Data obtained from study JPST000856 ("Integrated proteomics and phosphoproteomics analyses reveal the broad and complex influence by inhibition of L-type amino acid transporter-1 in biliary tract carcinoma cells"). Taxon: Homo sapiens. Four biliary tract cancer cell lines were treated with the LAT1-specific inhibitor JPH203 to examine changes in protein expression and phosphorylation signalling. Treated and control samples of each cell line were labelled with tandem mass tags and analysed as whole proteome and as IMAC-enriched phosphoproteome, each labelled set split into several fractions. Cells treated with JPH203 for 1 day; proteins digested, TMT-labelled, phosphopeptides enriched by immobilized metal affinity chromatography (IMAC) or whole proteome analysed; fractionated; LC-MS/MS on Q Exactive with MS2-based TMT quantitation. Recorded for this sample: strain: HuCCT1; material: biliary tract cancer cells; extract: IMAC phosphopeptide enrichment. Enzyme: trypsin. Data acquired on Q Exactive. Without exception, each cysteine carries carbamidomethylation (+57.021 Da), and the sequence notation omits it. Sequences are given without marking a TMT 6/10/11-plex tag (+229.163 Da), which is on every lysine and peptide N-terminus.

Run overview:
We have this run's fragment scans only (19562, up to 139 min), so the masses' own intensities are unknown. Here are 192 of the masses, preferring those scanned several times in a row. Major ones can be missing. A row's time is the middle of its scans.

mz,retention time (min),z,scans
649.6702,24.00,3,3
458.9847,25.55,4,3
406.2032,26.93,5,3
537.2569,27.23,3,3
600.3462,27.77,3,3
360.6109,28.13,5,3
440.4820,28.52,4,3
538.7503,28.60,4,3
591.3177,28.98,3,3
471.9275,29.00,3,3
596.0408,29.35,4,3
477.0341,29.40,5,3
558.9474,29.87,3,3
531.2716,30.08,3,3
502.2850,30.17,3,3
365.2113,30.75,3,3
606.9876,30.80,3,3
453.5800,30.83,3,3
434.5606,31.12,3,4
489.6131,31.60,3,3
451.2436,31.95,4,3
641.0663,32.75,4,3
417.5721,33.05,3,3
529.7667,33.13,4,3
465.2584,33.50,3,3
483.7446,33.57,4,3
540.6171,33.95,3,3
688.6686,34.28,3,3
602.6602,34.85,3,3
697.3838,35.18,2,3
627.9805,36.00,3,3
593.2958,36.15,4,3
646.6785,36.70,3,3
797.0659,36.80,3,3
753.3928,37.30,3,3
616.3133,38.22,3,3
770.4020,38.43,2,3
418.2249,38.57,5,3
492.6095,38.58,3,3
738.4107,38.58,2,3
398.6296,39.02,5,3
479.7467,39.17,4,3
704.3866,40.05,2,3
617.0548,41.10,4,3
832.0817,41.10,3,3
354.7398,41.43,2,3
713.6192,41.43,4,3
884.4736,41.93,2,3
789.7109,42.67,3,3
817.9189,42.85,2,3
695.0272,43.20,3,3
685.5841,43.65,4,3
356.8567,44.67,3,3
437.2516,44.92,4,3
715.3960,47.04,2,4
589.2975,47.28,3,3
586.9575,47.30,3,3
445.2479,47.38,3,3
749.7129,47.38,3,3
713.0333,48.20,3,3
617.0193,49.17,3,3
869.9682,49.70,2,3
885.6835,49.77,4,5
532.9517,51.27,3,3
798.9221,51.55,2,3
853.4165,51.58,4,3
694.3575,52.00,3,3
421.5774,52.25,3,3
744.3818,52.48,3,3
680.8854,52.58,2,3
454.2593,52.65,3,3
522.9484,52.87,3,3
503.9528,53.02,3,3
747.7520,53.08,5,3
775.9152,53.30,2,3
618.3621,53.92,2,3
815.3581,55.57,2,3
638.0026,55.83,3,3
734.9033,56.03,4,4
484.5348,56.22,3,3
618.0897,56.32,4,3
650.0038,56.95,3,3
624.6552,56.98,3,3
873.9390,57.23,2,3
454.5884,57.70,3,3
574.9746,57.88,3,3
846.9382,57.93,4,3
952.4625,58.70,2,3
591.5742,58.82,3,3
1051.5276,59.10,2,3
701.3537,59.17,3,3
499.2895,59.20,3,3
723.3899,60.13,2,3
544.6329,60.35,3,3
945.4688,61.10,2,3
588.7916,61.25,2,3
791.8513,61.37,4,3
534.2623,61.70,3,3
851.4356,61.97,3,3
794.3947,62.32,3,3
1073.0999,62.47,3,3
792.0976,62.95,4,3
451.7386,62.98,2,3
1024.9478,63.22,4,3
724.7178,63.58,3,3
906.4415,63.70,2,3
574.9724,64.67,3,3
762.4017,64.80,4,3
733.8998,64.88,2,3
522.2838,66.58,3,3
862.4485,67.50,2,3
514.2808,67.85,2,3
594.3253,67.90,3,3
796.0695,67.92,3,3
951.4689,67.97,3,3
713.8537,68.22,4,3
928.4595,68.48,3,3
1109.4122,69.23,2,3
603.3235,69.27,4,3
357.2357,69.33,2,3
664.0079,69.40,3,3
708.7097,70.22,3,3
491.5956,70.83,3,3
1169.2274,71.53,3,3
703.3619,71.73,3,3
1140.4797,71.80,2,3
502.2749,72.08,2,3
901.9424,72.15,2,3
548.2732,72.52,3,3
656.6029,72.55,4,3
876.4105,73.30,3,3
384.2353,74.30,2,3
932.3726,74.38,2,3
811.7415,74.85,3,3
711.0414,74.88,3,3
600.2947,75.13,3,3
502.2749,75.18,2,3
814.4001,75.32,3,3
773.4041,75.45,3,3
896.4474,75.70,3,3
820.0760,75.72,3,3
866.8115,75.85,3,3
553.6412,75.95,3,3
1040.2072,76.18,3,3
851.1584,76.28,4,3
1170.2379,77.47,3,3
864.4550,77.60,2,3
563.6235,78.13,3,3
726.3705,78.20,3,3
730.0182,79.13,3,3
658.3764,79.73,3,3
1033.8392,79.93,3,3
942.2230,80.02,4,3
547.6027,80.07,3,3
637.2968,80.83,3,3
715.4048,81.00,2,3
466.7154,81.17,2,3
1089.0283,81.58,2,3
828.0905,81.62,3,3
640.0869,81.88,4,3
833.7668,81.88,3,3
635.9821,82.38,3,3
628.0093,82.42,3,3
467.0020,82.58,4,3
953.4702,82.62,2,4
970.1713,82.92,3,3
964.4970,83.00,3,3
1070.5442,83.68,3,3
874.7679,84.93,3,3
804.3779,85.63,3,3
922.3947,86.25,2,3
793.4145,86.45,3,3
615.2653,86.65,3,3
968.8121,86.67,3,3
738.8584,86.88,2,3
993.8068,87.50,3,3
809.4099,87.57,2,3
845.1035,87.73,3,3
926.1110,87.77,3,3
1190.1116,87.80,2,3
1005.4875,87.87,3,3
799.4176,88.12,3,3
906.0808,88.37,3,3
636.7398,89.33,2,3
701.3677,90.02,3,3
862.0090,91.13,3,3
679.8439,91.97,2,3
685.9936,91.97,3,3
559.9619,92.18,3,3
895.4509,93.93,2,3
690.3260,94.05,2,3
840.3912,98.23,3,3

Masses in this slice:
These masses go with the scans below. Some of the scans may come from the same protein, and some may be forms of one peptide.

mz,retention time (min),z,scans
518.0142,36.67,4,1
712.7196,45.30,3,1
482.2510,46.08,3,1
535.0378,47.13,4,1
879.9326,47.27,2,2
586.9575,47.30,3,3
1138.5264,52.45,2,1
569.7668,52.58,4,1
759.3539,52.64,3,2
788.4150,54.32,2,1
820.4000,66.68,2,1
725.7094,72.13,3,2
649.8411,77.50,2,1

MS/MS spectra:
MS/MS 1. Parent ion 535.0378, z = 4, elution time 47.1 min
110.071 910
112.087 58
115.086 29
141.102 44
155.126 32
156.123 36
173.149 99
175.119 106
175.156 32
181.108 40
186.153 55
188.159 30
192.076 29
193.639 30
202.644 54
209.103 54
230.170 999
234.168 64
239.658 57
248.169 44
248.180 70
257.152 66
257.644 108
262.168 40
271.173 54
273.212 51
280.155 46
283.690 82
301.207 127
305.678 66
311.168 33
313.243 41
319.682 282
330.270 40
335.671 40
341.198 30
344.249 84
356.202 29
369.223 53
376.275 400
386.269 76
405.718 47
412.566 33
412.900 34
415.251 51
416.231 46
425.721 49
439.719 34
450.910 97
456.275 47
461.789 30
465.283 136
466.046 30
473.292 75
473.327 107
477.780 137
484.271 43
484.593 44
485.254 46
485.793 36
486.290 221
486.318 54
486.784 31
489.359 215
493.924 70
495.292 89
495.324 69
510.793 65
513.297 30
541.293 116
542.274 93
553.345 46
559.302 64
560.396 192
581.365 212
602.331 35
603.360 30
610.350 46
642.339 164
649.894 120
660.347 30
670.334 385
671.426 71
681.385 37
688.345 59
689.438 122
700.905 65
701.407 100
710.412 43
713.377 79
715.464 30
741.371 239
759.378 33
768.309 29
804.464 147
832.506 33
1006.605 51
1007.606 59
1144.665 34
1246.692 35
Likeliest peptide: AN[Deamidated]S[Phospho]GQAHKDEALK - 50% or ANS[Phospho]GQ[Deamidated]AHKDEALK - 40%
Source protein: Angiomotin-like protein 1 (AMOTL1, Q8IY63)
Peak labels, assuming the first:
| m/z | ion |
|---|---|
| 110.071 | imm H |
| 230.170 | whole tag |
| 273.212 | a1 |
| 301.207 | b1 |
| 376.275 | y1 |
| 416.231 | b2 |
| 439.719 | b7-H3PO4 2+ |
| 485.254 | b3-H3PO4 |
| 489.359 | y2 |
| 542.274 | b4-H3PO4 |
| 560.396 | y3 |
| 581.365 | y6 2+ |
| 602.331 | int. KDE |
| 610.350 | int. HKD |
| 649.894 | y7 2+ |
| 670.334 | b5-H3PO4 |
| 671.426 | y4-H2O |
| 681.385 | int. AHKD |
| 689.438 | y4 |
| 741.371 | b6-H3PO4 |
| 768.309 | b5 |
| 804.464 | y5 |

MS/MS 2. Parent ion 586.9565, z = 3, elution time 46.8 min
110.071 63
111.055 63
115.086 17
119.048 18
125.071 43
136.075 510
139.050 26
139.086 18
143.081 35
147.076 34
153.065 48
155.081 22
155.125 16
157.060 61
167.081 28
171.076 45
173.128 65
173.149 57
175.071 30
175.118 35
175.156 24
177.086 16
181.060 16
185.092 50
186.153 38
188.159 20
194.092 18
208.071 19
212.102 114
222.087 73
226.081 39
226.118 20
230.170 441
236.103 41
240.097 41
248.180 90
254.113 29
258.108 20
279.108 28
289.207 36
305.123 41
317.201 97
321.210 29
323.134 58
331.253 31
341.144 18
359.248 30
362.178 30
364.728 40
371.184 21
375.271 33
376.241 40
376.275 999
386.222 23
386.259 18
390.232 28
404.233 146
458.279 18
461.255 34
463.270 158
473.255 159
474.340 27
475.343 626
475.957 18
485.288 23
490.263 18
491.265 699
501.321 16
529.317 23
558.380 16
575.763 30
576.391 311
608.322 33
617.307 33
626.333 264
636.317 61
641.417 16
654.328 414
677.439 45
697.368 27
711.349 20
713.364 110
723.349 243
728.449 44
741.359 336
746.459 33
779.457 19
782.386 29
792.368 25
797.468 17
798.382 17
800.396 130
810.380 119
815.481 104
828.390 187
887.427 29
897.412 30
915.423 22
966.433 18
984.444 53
Likeliest peptide: SSSYSSSS[Phospho]TTVK - 90% or SSSYSSS[Phospho]STTVK - 5%
Positional isomers that this scan does not fully resolve.
Source protein: Proteinase-activated receptor 2 (F2RL1, P55085)
Peak labels, assuming the first:
| m/z | ion |
|---|---|
| 136.075 | imm Y |
| 147.076 | int. SS-CO |
| 157.060 | int. SS-H2O |
| 175.071 | int. SS |
| 230.170 | whole tag |
| 289.207 | a1 |
| 317.201 | b1 |
| 359.248 | y1-NH3 |
| 376.241 | a2 |
| 376.275 | y1 |
| 386.222 | b2-H2O |
| 404.233 | b2 |
| 463.270 | a3 |
| 473.255 | b3-H2O |
| 475.343 | y2 |
| 491.265 | b3 |
| 558.380 | y3-H2O |
| 576.391 | y3 |
| 626.333 | a4 |
| 636.317 | b4-H2O |
| 654.328 | b4 |
| 677.439 | y4 |
| 713.364 | a5 |
| 723.349 | b5-H2O |
| 741.359 | b5 |
| 746.459 | y5-H3PO4 |
| 800.396 | a6 |
| 810.380 | b6-H2O |
| 828.390 | b6 |
| 887.427 | a7 |
| 897.412 | b7-H2O |
| 915.423 | b7 |
| 984.444 | b8-H3PO4 |

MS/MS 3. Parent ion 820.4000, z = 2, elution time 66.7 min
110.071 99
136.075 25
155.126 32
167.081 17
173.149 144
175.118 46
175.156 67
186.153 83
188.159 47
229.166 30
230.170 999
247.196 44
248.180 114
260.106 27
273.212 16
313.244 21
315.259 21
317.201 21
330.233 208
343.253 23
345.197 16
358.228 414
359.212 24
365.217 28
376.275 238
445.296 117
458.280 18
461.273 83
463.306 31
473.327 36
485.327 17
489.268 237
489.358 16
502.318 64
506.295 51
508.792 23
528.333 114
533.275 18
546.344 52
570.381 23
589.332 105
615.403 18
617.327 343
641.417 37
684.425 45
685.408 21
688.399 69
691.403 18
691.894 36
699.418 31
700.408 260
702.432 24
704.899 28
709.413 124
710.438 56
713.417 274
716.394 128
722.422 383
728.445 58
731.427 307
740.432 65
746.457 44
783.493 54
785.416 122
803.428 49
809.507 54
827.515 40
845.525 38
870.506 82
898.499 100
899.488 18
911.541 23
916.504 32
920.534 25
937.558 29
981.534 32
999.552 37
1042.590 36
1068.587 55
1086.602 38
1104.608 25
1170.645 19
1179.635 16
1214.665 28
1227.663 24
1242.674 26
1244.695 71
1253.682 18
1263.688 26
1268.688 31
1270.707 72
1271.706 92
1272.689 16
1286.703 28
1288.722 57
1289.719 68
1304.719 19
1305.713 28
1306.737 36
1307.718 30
Likeliest peptide: QMQVSLT[Phospho]S[Phospho]K - 65% or QMQVS[Phospho]LTS[Phospho]K - 30% or QMQVS[Phospho]LT[Phospho]SK - 5%
Positional isomers that this scan does not fully resolve.
Source protein: Proteinase-activated receptor 2 (F2RL1, P55085)
Peak labels, assuming the first:
| m/z | ion |
|---|---|
| 230.170 | whole tag |
| 330.233 | a1 |
| 358.228 | b1 |
| 376.275 | y1 |
| 445.296 | y2-H3PO4 |
| 461.273 | a2 |
| 489.268 | b2 |
| 589.332 | a3 |
| 617.327 | b3 |
| 688.399 | a4 |
| 716.394 | b4 |
| 785.416 | b5-H2O |
| 803.428 | b5 |
| 898.499 | b6-H2O |
| 899.488 | b6-NH3 |
| 916.504 | b6 |
| 999.552 | b7-H3PO4 |

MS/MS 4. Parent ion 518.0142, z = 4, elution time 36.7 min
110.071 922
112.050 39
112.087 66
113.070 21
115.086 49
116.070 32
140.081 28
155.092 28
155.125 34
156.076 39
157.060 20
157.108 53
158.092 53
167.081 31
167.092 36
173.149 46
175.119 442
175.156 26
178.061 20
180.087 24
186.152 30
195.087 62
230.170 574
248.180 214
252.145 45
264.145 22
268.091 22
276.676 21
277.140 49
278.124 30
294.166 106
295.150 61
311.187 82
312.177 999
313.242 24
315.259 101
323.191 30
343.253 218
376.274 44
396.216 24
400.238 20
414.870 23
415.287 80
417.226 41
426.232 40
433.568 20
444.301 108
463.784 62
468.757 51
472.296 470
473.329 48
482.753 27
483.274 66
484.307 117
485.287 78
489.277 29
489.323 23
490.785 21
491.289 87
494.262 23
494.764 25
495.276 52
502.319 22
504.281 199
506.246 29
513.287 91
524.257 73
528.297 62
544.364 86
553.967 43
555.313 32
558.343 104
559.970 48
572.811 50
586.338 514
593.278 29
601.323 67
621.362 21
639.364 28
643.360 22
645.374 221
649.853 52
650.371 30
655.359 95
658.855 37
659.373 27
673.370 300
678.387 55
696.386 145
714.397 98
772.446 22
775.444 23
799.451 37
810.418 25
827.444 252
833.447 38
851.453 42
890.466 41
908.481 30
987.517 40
Likeliest peptide: LENSPGHGKS[Phospho]PDHR - 99%
Source protein: Angiomotin-like protein 1 (AMOTL1, Q8IY63)
Peak labels:
| m/z | ion |
|---|---|
| 110.071 | imm H |
| 112.087 | imm R-NH3 |
| 157.108 | y1-H2O |
| 158.092 | y1-NH3 |
| 167.092 | int. GH-CO |
| 175.119 | y1 |
| 195.087 | int. GH |
| 230.170 | whole tag |
| 294.166 | y2-H2O |
| 295.150 | y2-NH3 |
| 312.177 | y2 |
| 315.259 | a1 |
| 343.253 | b1 |
| 414.870 | y8 3+ |
| 415.287 | int. GK |
| 444.301 | a2 |
| 472.296 | b2 |
| 482.753 | b7 2+ |
| 504.281 | y7-H3PO4 2+ |
| 506.246 | y4-H2O |
| 524.257 | y4 |
| 558.343 | a3 |
| 572.811 | y8-H3PO4 2+ |
| 586.338 | b3 |
| 593.278 | y5-H3PO4 |
| 601.323 | y9-H3PO4 2+ |
| 645.374 | a4 |
| 649.853 | y10-H3PO4 2+ |
| 655.359 | b4-H2O |
| 673.370 | b4 |
| 799.451 | a6 |
| 810.418 | b6-NH3 |
| 827.444 | b6 |

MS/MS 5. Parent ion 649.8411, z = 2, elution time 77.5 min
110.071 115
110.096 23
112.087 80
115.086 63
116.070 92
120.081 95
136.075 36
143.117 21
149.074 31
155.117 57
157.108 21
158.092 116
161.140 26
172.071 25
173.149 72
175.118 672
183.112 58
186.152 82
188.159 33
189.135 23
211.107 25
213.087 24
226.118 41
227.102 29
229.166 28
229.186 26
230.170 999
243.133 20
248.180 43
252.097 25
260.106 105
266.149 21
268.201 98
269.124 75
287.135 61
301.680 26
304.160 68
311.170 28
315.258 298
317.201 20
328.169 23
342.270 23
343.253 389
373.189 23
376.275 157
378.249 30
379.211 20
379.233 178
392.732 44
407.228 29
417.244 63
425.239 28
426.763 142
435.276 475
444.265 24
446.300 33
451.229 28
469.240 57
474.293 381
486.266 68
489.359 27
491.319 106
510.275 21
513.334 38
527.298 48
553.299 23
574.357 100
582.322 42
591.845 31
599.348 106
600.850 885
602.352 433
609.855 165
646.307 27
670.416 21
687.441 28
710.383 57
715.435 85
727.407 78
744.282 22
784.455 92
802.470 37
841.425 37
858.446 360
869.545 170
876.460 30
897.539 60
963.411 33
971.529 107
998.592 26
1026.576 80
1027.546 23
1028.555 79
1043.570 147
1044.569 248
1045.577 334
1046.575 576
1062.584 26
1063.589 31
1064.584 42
Likeliest peptide: IMQLS[Phospho]LER - 99%
Source protein: Angiomotin-like protein 1 (AMOTL1, Q8IY63)
Peak labels:
| m/z | ion |
|---|---|
| 112.087 | imm R-NH3 |
| 157.108 | y1-H2O |
| 158.092 | y1-NH3 |
| 175.118 | y1 |
| 230.170 | whole tag |
| 243.133 | int. LE |
| 260.106 | int. MQ |
| 287.135 | y2-NH3 |
| 304.160 | y2 |
| 315.258 | a1 |
| 343.253 | b1 |
| 373.189 | int. MQL |
| 417.244 | y3 |
| 446.300 | a2 |
| 474.293 | b2 |
| 486.266 | y4-H3PO4 |
| 574.357 | a3 |
| 599.348 | y5-H3PO4 |
| 600.850 | parent-H3PO4 2+ |
| 602.352 | b3 |
| 687.441 | a4 |
| 715.435 | b4 |
| 727.407 | y6-H3PO4 |
| 784.455 | b5-H3PO4 |
| 858.446 | y7-H3PO4 |
| 897.539 | b6-H3PO4 |
| 1026.576 | b7-H3PO4 |

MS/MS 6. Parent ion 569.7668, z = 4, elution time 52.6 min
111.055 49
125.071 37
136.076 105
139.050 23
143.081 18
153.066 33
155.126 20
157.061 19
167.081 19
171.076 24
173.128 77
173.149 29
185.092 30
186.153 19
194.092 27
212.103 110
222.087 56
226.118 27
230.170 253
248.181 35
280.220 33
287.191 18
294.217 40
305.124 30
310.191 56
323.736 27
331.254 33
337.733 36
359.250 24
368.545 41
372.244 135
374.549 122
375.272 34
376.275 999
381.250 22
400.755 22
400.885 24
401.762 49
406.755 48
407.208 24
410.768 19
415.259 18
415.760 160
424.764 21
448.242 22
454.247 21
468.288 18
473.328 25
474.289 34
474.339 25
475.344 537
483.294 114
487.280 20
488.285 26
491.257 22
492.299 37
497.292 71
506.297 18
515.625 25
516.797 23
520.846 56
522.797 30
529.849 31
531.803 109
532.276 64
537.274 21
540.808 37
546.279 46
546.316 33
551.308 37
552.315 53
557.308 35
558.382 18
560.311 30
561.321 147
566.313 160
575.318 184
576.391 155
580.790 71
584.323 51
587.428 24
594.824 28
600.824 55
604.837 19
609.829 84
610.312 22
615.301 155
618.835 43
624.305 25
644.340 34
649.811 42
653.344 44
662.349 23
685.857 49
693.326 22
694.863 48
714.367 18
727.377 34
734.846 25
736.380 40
Likeliest peptide: KSS[Phospho]SYSSS[Phospho]S[Phospho]TTVK - 10% or KSS[Phospho]SYS[Phospho]SSS[Phospho]TTVK - 10% or KSS[Phospho]SYS[Phospho]SS[Phospho]STTVK - 5% or KSS[Phospho]SYSS[Phospho]SS[Phospho]TTVK - 5%
Positional isomers that this scan does not fully resolve.
Source protein: Proteinase-activated receptor 2 (F2RL1, P55085), if the peptide is right
Peak labels, assuming the first:
| m/z | ion |
|---|---|
| 136.076 | imm Y |
| 230.170 | whole tag |
| 294.217 | b1 2+ |
| 337.733 | b2 2+ |
| 359.250 | y1-NH3 |
| 372.244 | b3-H3PO4 2+ |
| 376.275 | y1 |
| 415.760 | b4-H3PO4 2+ |
| 475.344 | y2 |
| 497.292 | b5-H3PO4 2+ |
| 537.274 | b5-H2O 2+ |
| 540.808 | b6-H3PO4 2+ |
| 546.279 | b5 2+ |
| 558.382 | y3-H2O |
| 576.391 | y3 |
| 580.790 | b6-H2O 2+ |
| 584.323 | b7-H3PO4 2+ |
| 587.428 | b1 |
| 624.305 | b7-H2O 2+ |

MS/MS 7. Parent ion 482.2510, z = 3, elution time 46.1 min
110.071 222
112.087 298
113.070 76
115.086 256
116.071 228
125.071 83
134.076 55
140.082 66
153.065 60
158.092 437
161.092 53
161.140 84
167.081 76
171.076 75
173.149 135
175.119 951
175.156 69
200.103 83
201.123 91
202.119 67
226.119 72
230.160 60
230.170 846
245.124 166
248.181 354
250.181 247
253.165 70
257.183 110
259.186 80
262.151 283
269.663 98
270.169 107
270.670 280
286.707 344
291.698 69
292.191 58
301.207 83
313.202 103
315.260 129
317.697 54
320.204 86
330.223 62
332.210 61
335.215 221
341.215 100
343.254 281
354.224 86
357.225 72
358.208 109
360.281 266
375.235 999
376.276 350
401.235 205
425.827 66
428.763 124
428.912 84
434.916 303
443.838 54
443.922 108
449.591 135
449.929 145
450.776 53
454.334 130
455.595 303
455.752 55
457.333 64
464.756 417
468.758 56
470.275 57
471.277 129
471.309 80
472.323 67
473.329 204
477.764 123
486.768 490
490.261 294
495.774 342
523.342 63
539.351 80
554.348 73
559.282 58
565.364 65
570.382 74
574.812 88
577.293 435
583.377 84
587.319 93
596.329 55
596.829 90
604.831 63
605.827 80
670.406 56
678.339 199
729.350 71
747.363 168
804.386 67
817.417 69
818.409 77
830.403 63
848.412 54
Likeliest peptide: LRTS[Phospho]TSDLSR - 70% or LRT[Phospho]STSDLSR - 30%
Positional isomers that this scan does not fully resolve.
Source protein: Rho GTPase-activating protein 21 (ARHGAP21, Q5T5U3)
Peak labels, assuming the first:
| m/z | ion |
|---|---|
| 112.087 | imm R-NH3 |
| 158.092 | y1-NH3 |
| 175.119 | y1 |
| 230.170 | whole tag |
| 245.124 | y2-NH3 |
| 250.181 | b2 2+ |
| 262.151 | y2 |
| 291.698 | b3-H2O 2+ |
| 292.191 | b3-NH3 2+ |
| 315.260 | a1 |
| 335.215 | b4-H3PO4 2+ |
| 343.254 | b1 |
| 357.225 | y3-H2O |
| 358.208 | y3-NH3 |
| 375.235 | y3 |
| 449.591 | parent-H3PO4 3+ |
| 449.929 | parent-H3PO4 3+ 13C |
| 486.768 | b7-H3PO4 2+ |
| 490.261 | y4 |
| 559.282 | y5-H2O |
| 577.293 | y5 |
| 583.377 | b3-NH3 |
| 678.339 | y6 |
| 747.363 | y7-H3PO4 |
| 848.412 | y8-H3PO4 |

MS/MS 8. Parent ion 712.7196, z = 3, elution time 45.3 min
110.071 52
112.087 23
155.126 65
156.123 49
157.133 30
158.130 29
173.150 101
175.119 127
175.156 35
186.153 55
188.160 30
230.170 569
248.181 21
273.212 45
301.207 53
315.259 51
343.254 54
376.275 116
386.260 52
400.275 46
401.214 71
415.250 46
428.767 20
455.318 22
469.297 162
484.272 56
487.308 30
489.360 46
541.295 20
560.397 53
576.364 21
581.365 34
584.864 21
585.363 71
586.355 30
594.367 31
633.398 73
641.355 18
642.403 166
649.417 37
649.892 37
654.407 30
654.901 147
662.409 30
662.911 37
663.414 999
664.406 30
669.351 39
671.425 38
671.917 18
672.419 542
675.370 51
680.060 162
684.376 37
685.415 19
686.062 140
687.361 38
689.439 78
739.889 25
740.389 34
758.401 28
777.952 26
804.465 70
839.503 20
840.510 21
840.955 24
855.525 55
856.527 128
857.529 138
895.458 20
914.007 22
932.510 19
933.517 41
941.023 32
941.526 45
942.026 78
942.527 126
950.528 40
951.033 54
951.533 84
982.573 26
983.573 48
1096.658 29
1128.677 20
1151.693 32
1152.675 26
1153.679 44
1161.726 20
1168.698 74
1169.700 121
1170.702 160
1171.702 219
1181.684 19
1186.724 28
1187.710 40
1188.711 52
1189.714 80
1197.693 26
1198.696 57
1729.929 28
Likeliest peptide: ANS[Phospho]GQAHKDEALK - 99%
Source protein: Angiomotin-like protein 1 (AMOTL1, Q8IY63)
Peak labels:
| m/z | ion |
|---|---|
| 110.071 | imm H |
| 230.170 | whole tag |
| 273.212 | a1 |
| 301.207 | b1 |
| 376.275 | y1 |
| 415.250 | b2 |
| 484.272 | b3-H3PO4 |
| 489.360 | y2 |
| 541.295 | b4-H3PO4 |
| 560.397 | y3 |
| 581.365 | y6 2+ |
| 649.892 | y7 2+ |
| 669.351 | b5-H3PO4 |
| 671.425 | y4-H2O |
| 672.419 | y4-NH3 |
| 675.370 | b9-H3PO4 2+ |
| 680.060 | parent-H3PO4 3+ |
| 685.415 | y8 2+ |
| 689.439 | y4 |
| 739.889 | b10-H3PO4 2+ |
| 740.389 | b6-H3PO4 |
| 777.952 | y10 2+ |
| 804.465 | y5 |
| 1161.726 | y6 |

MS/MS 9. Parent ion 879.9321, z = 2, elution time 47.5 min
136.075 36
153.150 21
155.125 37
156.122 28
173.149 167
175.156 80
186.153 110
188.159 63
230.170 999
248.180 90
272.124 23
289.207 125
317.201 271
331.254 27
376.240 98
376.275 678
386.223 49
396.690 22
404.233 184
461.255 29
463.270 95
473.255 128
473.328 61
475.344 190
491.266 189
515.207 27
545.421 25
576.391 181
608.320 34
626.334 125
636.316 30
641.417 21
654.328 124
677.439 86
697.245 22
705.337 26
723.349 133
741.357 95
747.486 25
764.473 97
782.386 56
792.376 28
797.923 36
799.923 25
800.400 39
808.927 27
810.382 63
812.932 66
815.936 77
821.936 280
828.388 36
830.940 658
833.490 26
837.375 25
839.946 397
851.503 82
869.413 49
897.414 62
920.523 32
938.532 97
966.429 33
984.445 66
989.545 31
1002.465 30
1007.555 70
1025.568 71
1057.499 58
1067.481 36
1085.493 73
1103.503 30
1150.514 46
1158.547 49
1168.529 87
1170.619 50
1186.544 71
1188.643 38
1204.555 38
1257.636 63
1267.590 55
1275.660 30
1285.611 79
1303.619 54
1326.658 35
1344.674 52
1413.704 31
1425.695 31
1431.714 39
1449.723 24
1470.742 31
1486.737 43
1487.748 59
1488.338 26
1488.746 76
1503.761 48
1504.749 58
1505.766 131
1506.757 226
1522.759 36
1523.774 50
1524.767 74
The same neutral mass as scan 2, in a different charge state. A modification may sit on another residue here, which would move the fragments between the two sites. Shared peaks include that scan's b1, b2, b3, b4, y1, y2, y3 and y4.
Likeliest peptide: SSSYS[Phospho]SSSTTVK - 50% or SSSYSS[Phospho]SSTTVK - 35% or SSSYSSS[Phospho]STTVK - 10%
Positional isomers that this scan does not fully resolve.
Source protein: Proteinase-activated receptor 2 (F2RL1, P55085)
Peak labels, assuming the first:
| m/z | ion |
|---|---|
| 136.075 | imm Y |
| 230.170 | whole tag |
| 289.207 | a1 |
| 317.201 | b1 |
| 376.240 | a2 |
| 376.275 | y1 |
| 386.223 | b2-H2O |
| 404.233 | b2 |
| 461.255 | y7-NH3 2+ |
| 463.270 | a3 |
| 473.255 | b3-H2O |
| 475.344 | y2 |
| 491.266 | b3 |
| 576.391 | y3 |
| 626.334 | a4 |
| 636.316 | b4-H2O |
| 654.328 | b4 |
| 677.439 | y4 |
| 723.349 | b5-H3PO4 |
| 764.473 | y5 |
| 810.382 | b6-H3PO4 |
| 830.940 | parent-H3PO4 2+ |
| 833.490 | y6-H2O |
| 851.503 | y6 |
| 897.414 | b7-H3PO4 |
| 920.523 | y7-H2O |
| 938.532 | y7 |
| 984.445 | b8-H3PO4 |
| 1007.555 | y8-H3PO4 |
| 1085.493 | b9-H3PO4 |
| 1170.619 | y9-H3PO4 |
| 1186.544 | b10-H3PO4 |
| 1285.611 | b11-H3PO4 |
| 1344.674 | y11-H3PO4 |

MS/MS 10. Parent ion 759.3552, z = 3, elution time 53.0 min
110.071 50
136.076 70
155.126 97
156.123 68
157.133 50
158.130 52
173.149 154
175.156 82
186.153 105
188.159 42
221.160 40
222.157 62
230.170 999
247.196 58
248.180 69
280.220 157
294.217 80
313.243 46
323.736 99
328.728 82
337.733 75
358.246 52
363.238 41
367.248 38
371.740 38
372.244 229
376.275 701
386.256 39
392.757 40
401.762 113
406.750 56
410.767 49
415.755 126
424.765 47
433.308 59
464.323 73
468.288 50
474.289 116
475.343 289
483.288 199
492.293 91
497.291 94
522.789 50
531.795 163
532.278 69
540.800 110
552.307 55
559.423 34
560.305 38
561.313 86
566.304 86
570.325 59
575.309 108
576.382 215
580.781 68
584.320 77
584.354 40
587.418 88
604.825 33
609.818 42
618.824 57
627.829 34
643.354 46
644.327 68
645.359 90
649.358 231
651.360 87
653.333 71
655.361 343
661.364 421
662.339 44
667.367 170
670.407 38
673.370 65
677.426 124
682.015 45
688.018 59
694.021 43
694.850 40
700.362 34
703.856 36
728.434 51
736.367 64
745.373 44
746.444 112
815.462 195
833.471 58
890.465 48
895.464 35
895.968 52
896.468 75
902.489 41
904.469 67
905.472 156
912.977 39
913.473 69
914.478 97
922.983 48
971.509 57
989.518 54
Likeliest peptide: KSS[Phospho]SYSSS[Phospho]S[Phospho]TTVK - 25% or KS[Phospho]SSYSSS[Phospho]S[Phospho]TTVK - 15% or KSS[Phospho]SYS[Phospho]S[Phospho]SSTTVK - 5% or KSS[Phospho]SYS[Phospho]SSS[Phospho]TTVK - 5%
Positional isomers that this scan does not fully resolve.
Source protein: Proteinase-activated receptor 2 (F2RL1, P55085), if the peptide is right
Peak labels, assuming the first:
| m/z | ion |
|---|---|
| 136.076 | imm Y |
| 230.170 | whole tag |
| 294.217 | b1 2+ |
| 328.728 | b2-H2O 2+ |
| 337.733 | b2 2+ |
| 372.244 | b3-H3PO4 2+ |
| 376.275 | y1 |
| 415.755 | b4-H3PO4 2+ |
| 475.343 | y2 |
| 497.291 | b5-H3PO4 2+ |
| 584.320 | b7-H3PO4 2+ |

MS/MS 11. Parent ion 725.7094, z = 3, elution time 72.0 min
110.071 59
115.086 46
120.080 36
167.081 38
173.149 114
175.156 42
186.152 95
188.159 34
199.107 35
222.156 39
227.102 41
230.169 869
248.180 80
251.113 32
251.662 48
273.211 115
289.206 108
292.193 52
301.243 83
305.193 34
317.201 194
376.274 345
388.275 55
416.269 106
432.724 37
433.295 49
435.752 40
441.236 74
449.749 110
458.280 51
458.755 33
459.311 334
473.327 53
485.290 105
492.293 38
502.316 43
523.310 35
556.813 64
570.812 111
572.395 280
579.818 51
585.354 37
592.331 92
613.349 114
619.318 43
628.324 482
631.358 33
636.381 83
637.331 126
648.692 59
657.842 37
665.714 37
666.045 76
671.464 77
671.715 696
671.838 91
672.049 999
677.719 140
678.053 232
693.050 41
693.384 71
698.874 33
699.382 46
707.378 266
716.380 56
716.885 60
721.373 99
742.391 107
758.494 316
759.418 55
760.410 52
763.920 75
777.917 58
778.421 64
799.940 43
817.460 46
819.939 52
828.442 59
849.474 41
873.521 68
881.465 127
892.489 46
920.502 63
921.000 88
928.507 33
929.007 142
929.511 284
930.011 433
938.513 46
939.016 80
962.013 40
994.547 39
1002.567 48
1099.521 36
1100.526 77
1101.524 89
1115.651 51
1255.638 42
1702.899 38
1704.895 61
Likeliest peptide: SVSQERLEDS[Phospho]VLM[Oxidation]K - 60% or SVS[Phospho]QERLEDSVLM[Oxidation]K - 40%
Positional isomers that this scan does not fully resolve.
Source protein: Rho GTPase-activating protein 21 (ARHGAP21, Q5T5U3)
Peak labels, assuming the first:
| m/z | ion |
|---|---|
| 230.169 | whole tag |
| 289.206 | a1 |
| 317.201 | b1 |
| 376.274 | y1 |
| 388.275 | a2 |
| 416.269 | b2 |
| 449.749 | b6-H2O 2+ |
| 458.755 | b6 2+ |
| 459.311 | y2-CH4SO |
| 485.290 | b3-H2O |
| 523.310 | y2 |
| 570.812 | b8-H2O 2+ |
| 572.395 | y3-CH4SO |
| 579.818 | b8 2+ |
| 613.349 | b4-H2O |
| 628.324 | b9-H2O 2+ |
| 631.358 | b4 |
| 637.331 | b9 2+ |
| 671.464 | y4-CH4SO |
| 671.838 | b10-H3PO4 2+ |
| 693.050 | parent-H3PO4 3+ |
| 693.384 | parent-H3PO4 3+ 13C |
| 721.373 | b11-H3PO4 2+ |
| 742.391 | b5-H2O |
| 777.917 | b12-H3PO4 2+ |
| 778.421 | b12-H3PO4 2+ 13C |
| 1255.638 | b9-H2O |

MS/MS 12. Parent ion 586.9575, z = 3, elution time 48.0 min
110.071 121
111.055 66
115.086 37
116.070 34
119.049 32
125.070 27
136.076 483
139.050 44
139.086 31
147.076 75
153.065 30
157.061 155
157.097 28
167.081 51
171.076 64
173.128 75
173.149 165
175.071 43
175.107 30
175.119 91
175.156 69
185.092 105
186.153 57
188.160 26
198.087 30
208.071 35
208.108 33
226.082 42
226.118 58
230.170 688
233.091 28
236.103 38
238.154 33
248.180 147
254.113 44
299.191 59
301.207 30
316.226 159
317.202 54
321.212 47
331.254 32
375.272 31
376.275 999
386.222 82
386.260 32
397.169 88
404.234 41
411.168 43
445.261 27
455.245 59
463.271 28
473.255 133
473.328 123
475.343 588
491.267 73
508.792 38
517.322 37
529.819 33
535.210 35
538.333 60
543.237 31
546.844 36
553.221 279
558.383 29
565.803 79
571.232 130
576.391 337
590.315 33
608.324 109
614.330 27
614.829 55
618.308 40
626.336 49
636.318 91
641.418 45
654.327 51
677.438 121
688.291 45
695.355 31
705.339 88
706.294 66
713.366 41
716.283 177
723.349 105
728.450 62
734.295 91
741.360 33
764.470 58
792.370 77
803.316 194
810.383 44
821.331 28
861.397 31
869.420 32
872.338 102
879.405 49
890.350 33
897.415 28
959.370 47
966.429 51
Same precursor as scan 2. A modification may sit on another residue here, which would move the fragments between the two sites. Recurring here: scan 2's y1, y2, y3 and y4.
Likeliest peptide: S[Phospho]SSYSSSSTTVK - 50% or SS[Phospho]SYSSSSTTVK - 35% or SSS[Phospho]YSSSSTTVK - 15%
Positional isomers that this scan does not fully resolve.
Source protein: Proteinase-activated receptor 2 (F2RL1, P55085)
Peak labels, assuming the first:
| m/z | ion |
|---|---|
| 136.076 | imm Y |
| 147.076 | int. SS-CO |
| 157.061 | int. SS-H2O |
| 175.071 | int. SS |
| 230.170 | whole tag |
| 376.275 | y1 |
| 386.222 | b2-H3PO4 |
| 397.169 | b1 |
| 473.255 | b3-H3PO4 |
| 475.343 | y2 |
| 543.237 | a3 |
| 553.221 | b3-H2O |
| 558.383 | y3-H2O |
| 571.232 | b3 |
| 576.391 | y3 |
| 636.318 | b4-H3PO4 |
| 677.438 | y4 |
| 716.283 | b4-H2O |
| 723.349 | b5-H3PO4 |
| 734.295 | b4 |
| 764.470 | y5 |
| 803.316 | b5-H2O |
| 810.383 | b6-H3PO4 |
| 821.331 | b5 |
| 890.350 | b6-H2O |
| 897.415 | b7-H3PO4 |

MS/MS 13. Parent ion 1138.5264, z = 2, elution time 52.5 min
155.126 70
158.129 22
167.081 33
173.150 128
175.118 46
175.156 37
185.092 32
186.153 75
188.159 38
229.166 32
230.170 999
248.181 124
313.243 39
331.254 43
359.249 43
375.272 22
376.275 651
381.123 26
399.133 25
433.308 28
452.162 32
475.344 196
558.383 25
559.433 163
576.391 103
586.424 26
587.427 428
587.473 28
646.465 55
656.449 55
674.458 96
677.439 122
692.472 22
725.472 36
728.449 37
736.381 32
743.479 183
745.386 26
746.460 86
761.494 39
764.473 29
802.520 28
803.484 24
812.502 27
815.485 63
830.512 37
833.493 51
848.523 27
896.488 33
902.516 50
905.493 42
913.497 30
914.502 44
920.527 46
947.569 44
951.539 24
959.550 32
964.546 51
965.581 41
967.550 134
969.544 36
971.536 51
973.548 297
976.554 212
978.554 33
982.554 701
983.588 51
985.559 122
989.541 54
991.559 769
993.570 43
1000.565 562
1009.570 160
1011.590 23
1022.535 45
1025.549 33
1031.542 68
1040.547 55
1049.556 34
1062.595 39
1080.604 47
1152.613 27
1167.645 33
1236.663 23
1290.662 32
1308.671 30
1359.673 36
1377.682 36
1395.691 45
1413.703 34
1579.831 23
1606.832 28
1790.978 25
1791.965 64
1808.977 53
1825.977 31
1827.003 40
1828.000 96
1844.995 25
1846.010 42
Against scan 2, this peptide measures about 517.19 Da heavier. Shared peaks include that scan's y1, y2, y3 and y4.
Likeliest peptide: KSSSYS[Phospho]S[Phospho]S[Phospho]STTVK - 60% or KSSSYS[Phospho]S[Phospho]SS[Phospho]TTVK - 25% or KSSSYS[Phospho]SS[Phospho]S[Phospho]TTVK - 5%
Positional isomers that this scan does not fully resolve.
Source protein: Proteinase-activated receptor 2 (F2RL1, P55085)
Peak labels, assuming the first:
| m/z | ion |
|---|---|
| 230.170 | whole tag |
| 359.249 | y1-NH3 |
| 376.275 | y1 |
| 475.344 | y2 |
| 558.383 | y3-H2O |
| 559.433 | a1 |
| 576.391 | y3 |
| 587.427 | b1 |
| 646.465 | a2 |
| 656.449 | b2-H2O |
| 674.458 | b2 |
| 677.439 | y4 |
| 743.479 | b3-H2O |
| 746.460 | y5-H2O |
| 761.494 | b3 |
| 764.473 | y5 |
| 830.512 | b4-H2O |
| 833.493 | y6-H3PO4 |
| 848.523 | b4 |
| 983.588 | a5 |
| 993.570 | b5-H2O |
| 1011.590 | b5 |
| 1080.604 | b6-H3PO4 |

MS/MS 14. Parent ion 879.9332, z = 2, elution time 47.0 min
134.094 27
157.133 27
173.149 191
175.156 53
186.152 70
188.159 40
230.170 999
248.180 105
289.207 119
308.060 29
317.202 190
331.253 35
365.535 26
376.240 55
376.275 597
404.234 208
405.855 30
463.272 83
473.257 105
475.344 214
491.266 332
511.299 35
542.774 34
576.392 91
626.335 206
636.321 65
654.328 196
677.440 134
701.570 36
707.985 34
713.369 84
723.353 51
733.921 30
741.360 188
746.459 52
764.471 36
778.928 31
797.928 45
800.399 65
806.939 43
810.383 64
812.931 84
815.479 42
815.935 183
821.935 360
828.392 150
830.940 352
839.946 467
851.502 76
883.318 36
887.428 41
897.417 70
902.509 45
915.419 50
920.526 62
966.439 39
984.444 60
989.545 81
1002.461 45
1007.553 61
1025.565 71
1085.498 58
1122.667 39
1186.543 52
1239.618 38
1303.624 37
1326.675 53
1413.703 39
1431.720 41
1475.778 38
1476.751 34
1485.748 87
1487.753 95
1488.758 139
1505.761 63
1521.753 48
Likeliest peptide: SSSYSSSS[Phospho]TTVK - 45% or SSSYSS[Phospho]SSTTVK - 30% or SSSYSSS[Phospho]STTVK - 20%
Positional isomers that this scan does not fully resolve.
Source protein: Proteinase-activated receptor 2 (F2RL1, P55085)
Peak labels, assuming the first:
| m/z | ion |
|---|---|
| 230.170 | whole tag |
| 289.207 | a1 |
| 317.202 | b1 |
| 376.240 | a2 |
| 376.275 | y1 |
| 404.234 | b2 |
| 463.272 | a3 |
| 473.257 | b3-H2O |
| 475.344 | y2 |
| 491.266 | b3 |
| 576.392 | y3 |
| 626.335 | a4 |
| 636.321 | b4-H2O |
| 654.328 | b4 |
| 677.440 | y4 |
| 713.369 | a5 |
| 723.353 | b5-H2O |
| 741.360 | b5 |
| 746.459 | y5-H3PO4 |
| 800.399 | a6 |
| 810.383 | b6-H2O |
| 828.392 | b6 |
| 830.940 | parent-H3PO4 2+ |
| 887.428 | a7 |
| 897.417 | b7-H2O |
| 915.419 | b7 |
| 920.526 | y7-H3PO4 |
| 984.444 | b8-H3PO4 |
| 1007.553 | y8-H3PO4 |
| 1085.498 | b9-H3PO4 |
| 1186.543 | b10-H3PO4 |

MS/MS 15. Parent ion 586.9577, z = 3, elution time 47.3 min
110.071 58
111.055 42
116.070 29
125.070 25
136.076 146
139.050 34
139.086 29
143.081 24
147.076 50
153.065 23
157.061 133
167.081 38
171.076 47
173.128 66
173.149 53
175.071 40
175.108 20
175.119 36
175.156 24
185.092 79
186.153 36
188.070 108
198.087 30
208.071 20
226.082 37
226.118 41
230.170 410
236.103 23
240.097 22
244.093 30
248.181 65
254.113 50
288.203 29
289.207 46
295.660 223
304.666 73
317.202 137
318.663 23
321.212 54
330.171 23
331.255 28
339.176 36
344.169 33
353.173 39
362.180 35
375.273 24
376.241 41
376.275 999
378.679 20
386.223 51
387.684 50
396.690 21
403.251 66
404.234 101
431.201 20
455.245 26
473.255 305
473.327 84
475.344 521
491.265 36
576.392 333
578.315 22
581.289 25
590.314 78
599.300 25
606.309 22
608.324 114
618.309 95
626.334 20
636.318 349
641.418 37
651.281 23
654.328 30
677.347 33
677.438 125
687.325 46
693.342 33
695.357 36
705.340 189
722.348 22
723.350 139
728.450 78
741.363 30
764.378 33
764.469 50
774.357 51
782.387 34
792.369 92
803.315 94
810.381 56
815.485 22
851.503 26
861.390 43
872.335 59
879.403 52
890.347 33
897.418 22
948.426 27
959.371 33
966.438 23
Likeliest peptide: SSSYS[Phospho]SSSTTVK - 45% or SSS[Phospho]YSSSSTTVK - 30% or SSSYSS[Phospho]SSTTVK - 25%
Positional isomers that this scan does not fully resolve.
Source protein: Proteinase-activated receptor 2 (F2RL1, P55085)
Peak labels, assuming the first:
| m/z | ion |
|---|---|
| 136.076 | imm Y |
| 147.076 | int. SS-CO |
| 157.061 | int. SS-H2O |
| 175.071 | int. SS |
| 230.170 | whole tag |
| 289.207 | a1 |
| 317.202 | b1 |
| 376.241 | a2 |
| 376.275 | y1 |
| 386.223 | b2-H2O |
| 404.234 | b2 |
| 473.255 | b3-H2O |
| 475.344 | y2 |
| 491.265 | b3 |
| 576.392 | y3 |
| 626.334 | a4 |
| 636.318 | b4-H2O |
| 654.328 | b4 |
| 677.438 | y4 |
| 723.350 | b5-H3PO4 |
| 764.469 | y5 |
| 803.315 | b5-H2O |
| 810.381 | b6-H3PO4 |
| 851.503 | y6 |
| 890.347 | b6-H2O |
| 897.418 | b7-H3PO4 |

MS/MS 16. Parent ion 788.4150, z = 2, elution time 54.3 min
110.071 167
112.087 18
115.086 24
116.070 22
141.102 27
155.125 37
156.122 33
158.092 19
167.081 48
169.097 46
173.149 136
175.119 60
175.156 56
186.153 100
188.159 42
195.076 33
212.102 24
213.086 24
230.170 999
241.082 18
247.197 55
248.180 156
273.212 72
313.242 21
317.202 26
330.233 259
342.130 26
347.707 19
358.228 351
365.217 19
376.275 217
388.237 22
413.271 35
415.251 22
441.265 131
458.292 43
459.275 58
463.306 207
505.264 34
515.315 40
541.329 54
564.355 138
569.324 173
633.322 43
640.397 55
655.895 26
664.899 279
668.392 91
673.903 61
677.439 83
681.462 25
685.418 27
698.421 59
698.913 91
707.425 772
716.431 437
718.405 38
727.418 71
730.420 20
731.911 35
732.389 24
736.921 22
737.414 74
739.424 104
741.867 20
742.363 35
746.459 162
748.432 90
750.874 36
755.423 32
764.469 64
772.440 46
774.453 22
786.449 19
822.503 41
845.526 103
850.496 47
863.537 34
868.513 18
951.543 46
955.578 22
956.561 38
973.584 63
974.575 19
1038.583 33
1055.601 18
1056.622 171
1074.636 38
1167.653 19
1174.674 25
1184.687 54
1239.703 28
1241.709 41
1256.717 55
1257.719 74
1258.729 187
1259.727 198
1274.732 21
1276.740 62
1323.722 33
Likeliest peptide: QM[Oxidation]QVS[Phospho]LTSK - 99%
Source protein: Proteinase-activated receptor 2 (F2RL1, P55085)
Peak labels:
| m/z | ion |
|---|---|
| 230.170 | whole tag |
| 330.233 | a1 |
| 358.228 | b1 |
| 376.275 | y1 |
| 441.265 | b2-CH4SO |
| 463.306 | y2 |
| 505.264 | b2 |
| 564.355 | y3 |
| 569.324 | b3-CH4SO |
| 633.322 | b3 |
| 668.392 | b4-CH4SO |
| 677.439 | y4 |
| 732.389 | b4 |
| 739.424 | parent-H3PO4 2+ |
| 746.459 | y5-H3PO4 |
| 845.526 | y6-H3PO4 |
| 973.584 | y7-H3PO4 |

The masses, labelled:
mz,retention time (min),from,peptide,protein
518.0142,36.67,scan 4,LENSPGHGKS[Phospho]PDHR,AMOTL1
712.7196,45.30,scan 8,ANS[Phospho]GQAHKDEALK,AMOTL1
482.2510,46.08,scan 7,LRTS[Phospho]TSDLSR (site uncertain),ARHGAP21
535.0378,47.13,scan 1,AN[Deamidated]S[Phospho]GQAHKDEALK (uncertain),AMOTL1
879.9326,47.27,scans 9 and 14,SSSYS[Phospho]SSSTTVK (site uncertain),F2RL1
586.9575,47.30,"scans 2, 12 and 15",SSSYSSSS[Phospho]TTVK (site uncertain),F2RL1
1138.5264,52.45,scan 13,KSSSYS[Phospho]S[Phospho]S[Phospho]STTVK (site uncertain),F2RL1
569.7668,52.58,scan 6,KSS[Phospho]SYSSS[Phospho]S[Phospho]TTVK (only a guess),"F2RL1, if the peptide is right"
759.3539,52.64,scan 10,KSS[Phospho]SYSSS[Phospho]S[Phospho]TTVK (only a guess),"F2RL1, if the peptide is right"
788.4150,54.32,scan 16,QM[Oxidation]QVS[Phospho]LTSK,F2RL1
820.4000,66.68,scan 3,QMQVSLT[Phospho]S[Phospho]K (site uncertain),F2RL1
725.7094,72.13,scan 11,SVSQERLEDS[Phospho]VLM[Oxidation]K (site uncertain),ARHGAP21
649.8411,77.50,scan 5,IMQLS[Phospho]LER,AMOTL1

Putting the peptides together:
- Scans 1, 4, 5 and 8: 3 peptides of Angiomotin-like protein 1 (AMOTL1, Q8IY63). These scans cover residues 239-251, 265-272 and 921-934 of its 956 residues.
- Scans 2, 3, 9, 12, 13, 14, 15 and 16: 3 peptides of Proteinase-activated receptor 2 (F2RL1, P55085). These scans cover residues 369-377 and 382-394 of its 397 residues. Scans 6 and 10 may belong here too.
- Scans 7 and 11: 2 peptides of Rho GTPase-activating protein 21 (ARHGAP21, Q5T5U3). These scans cover residues 457-470 and 1858-1867 of its 1958 residues.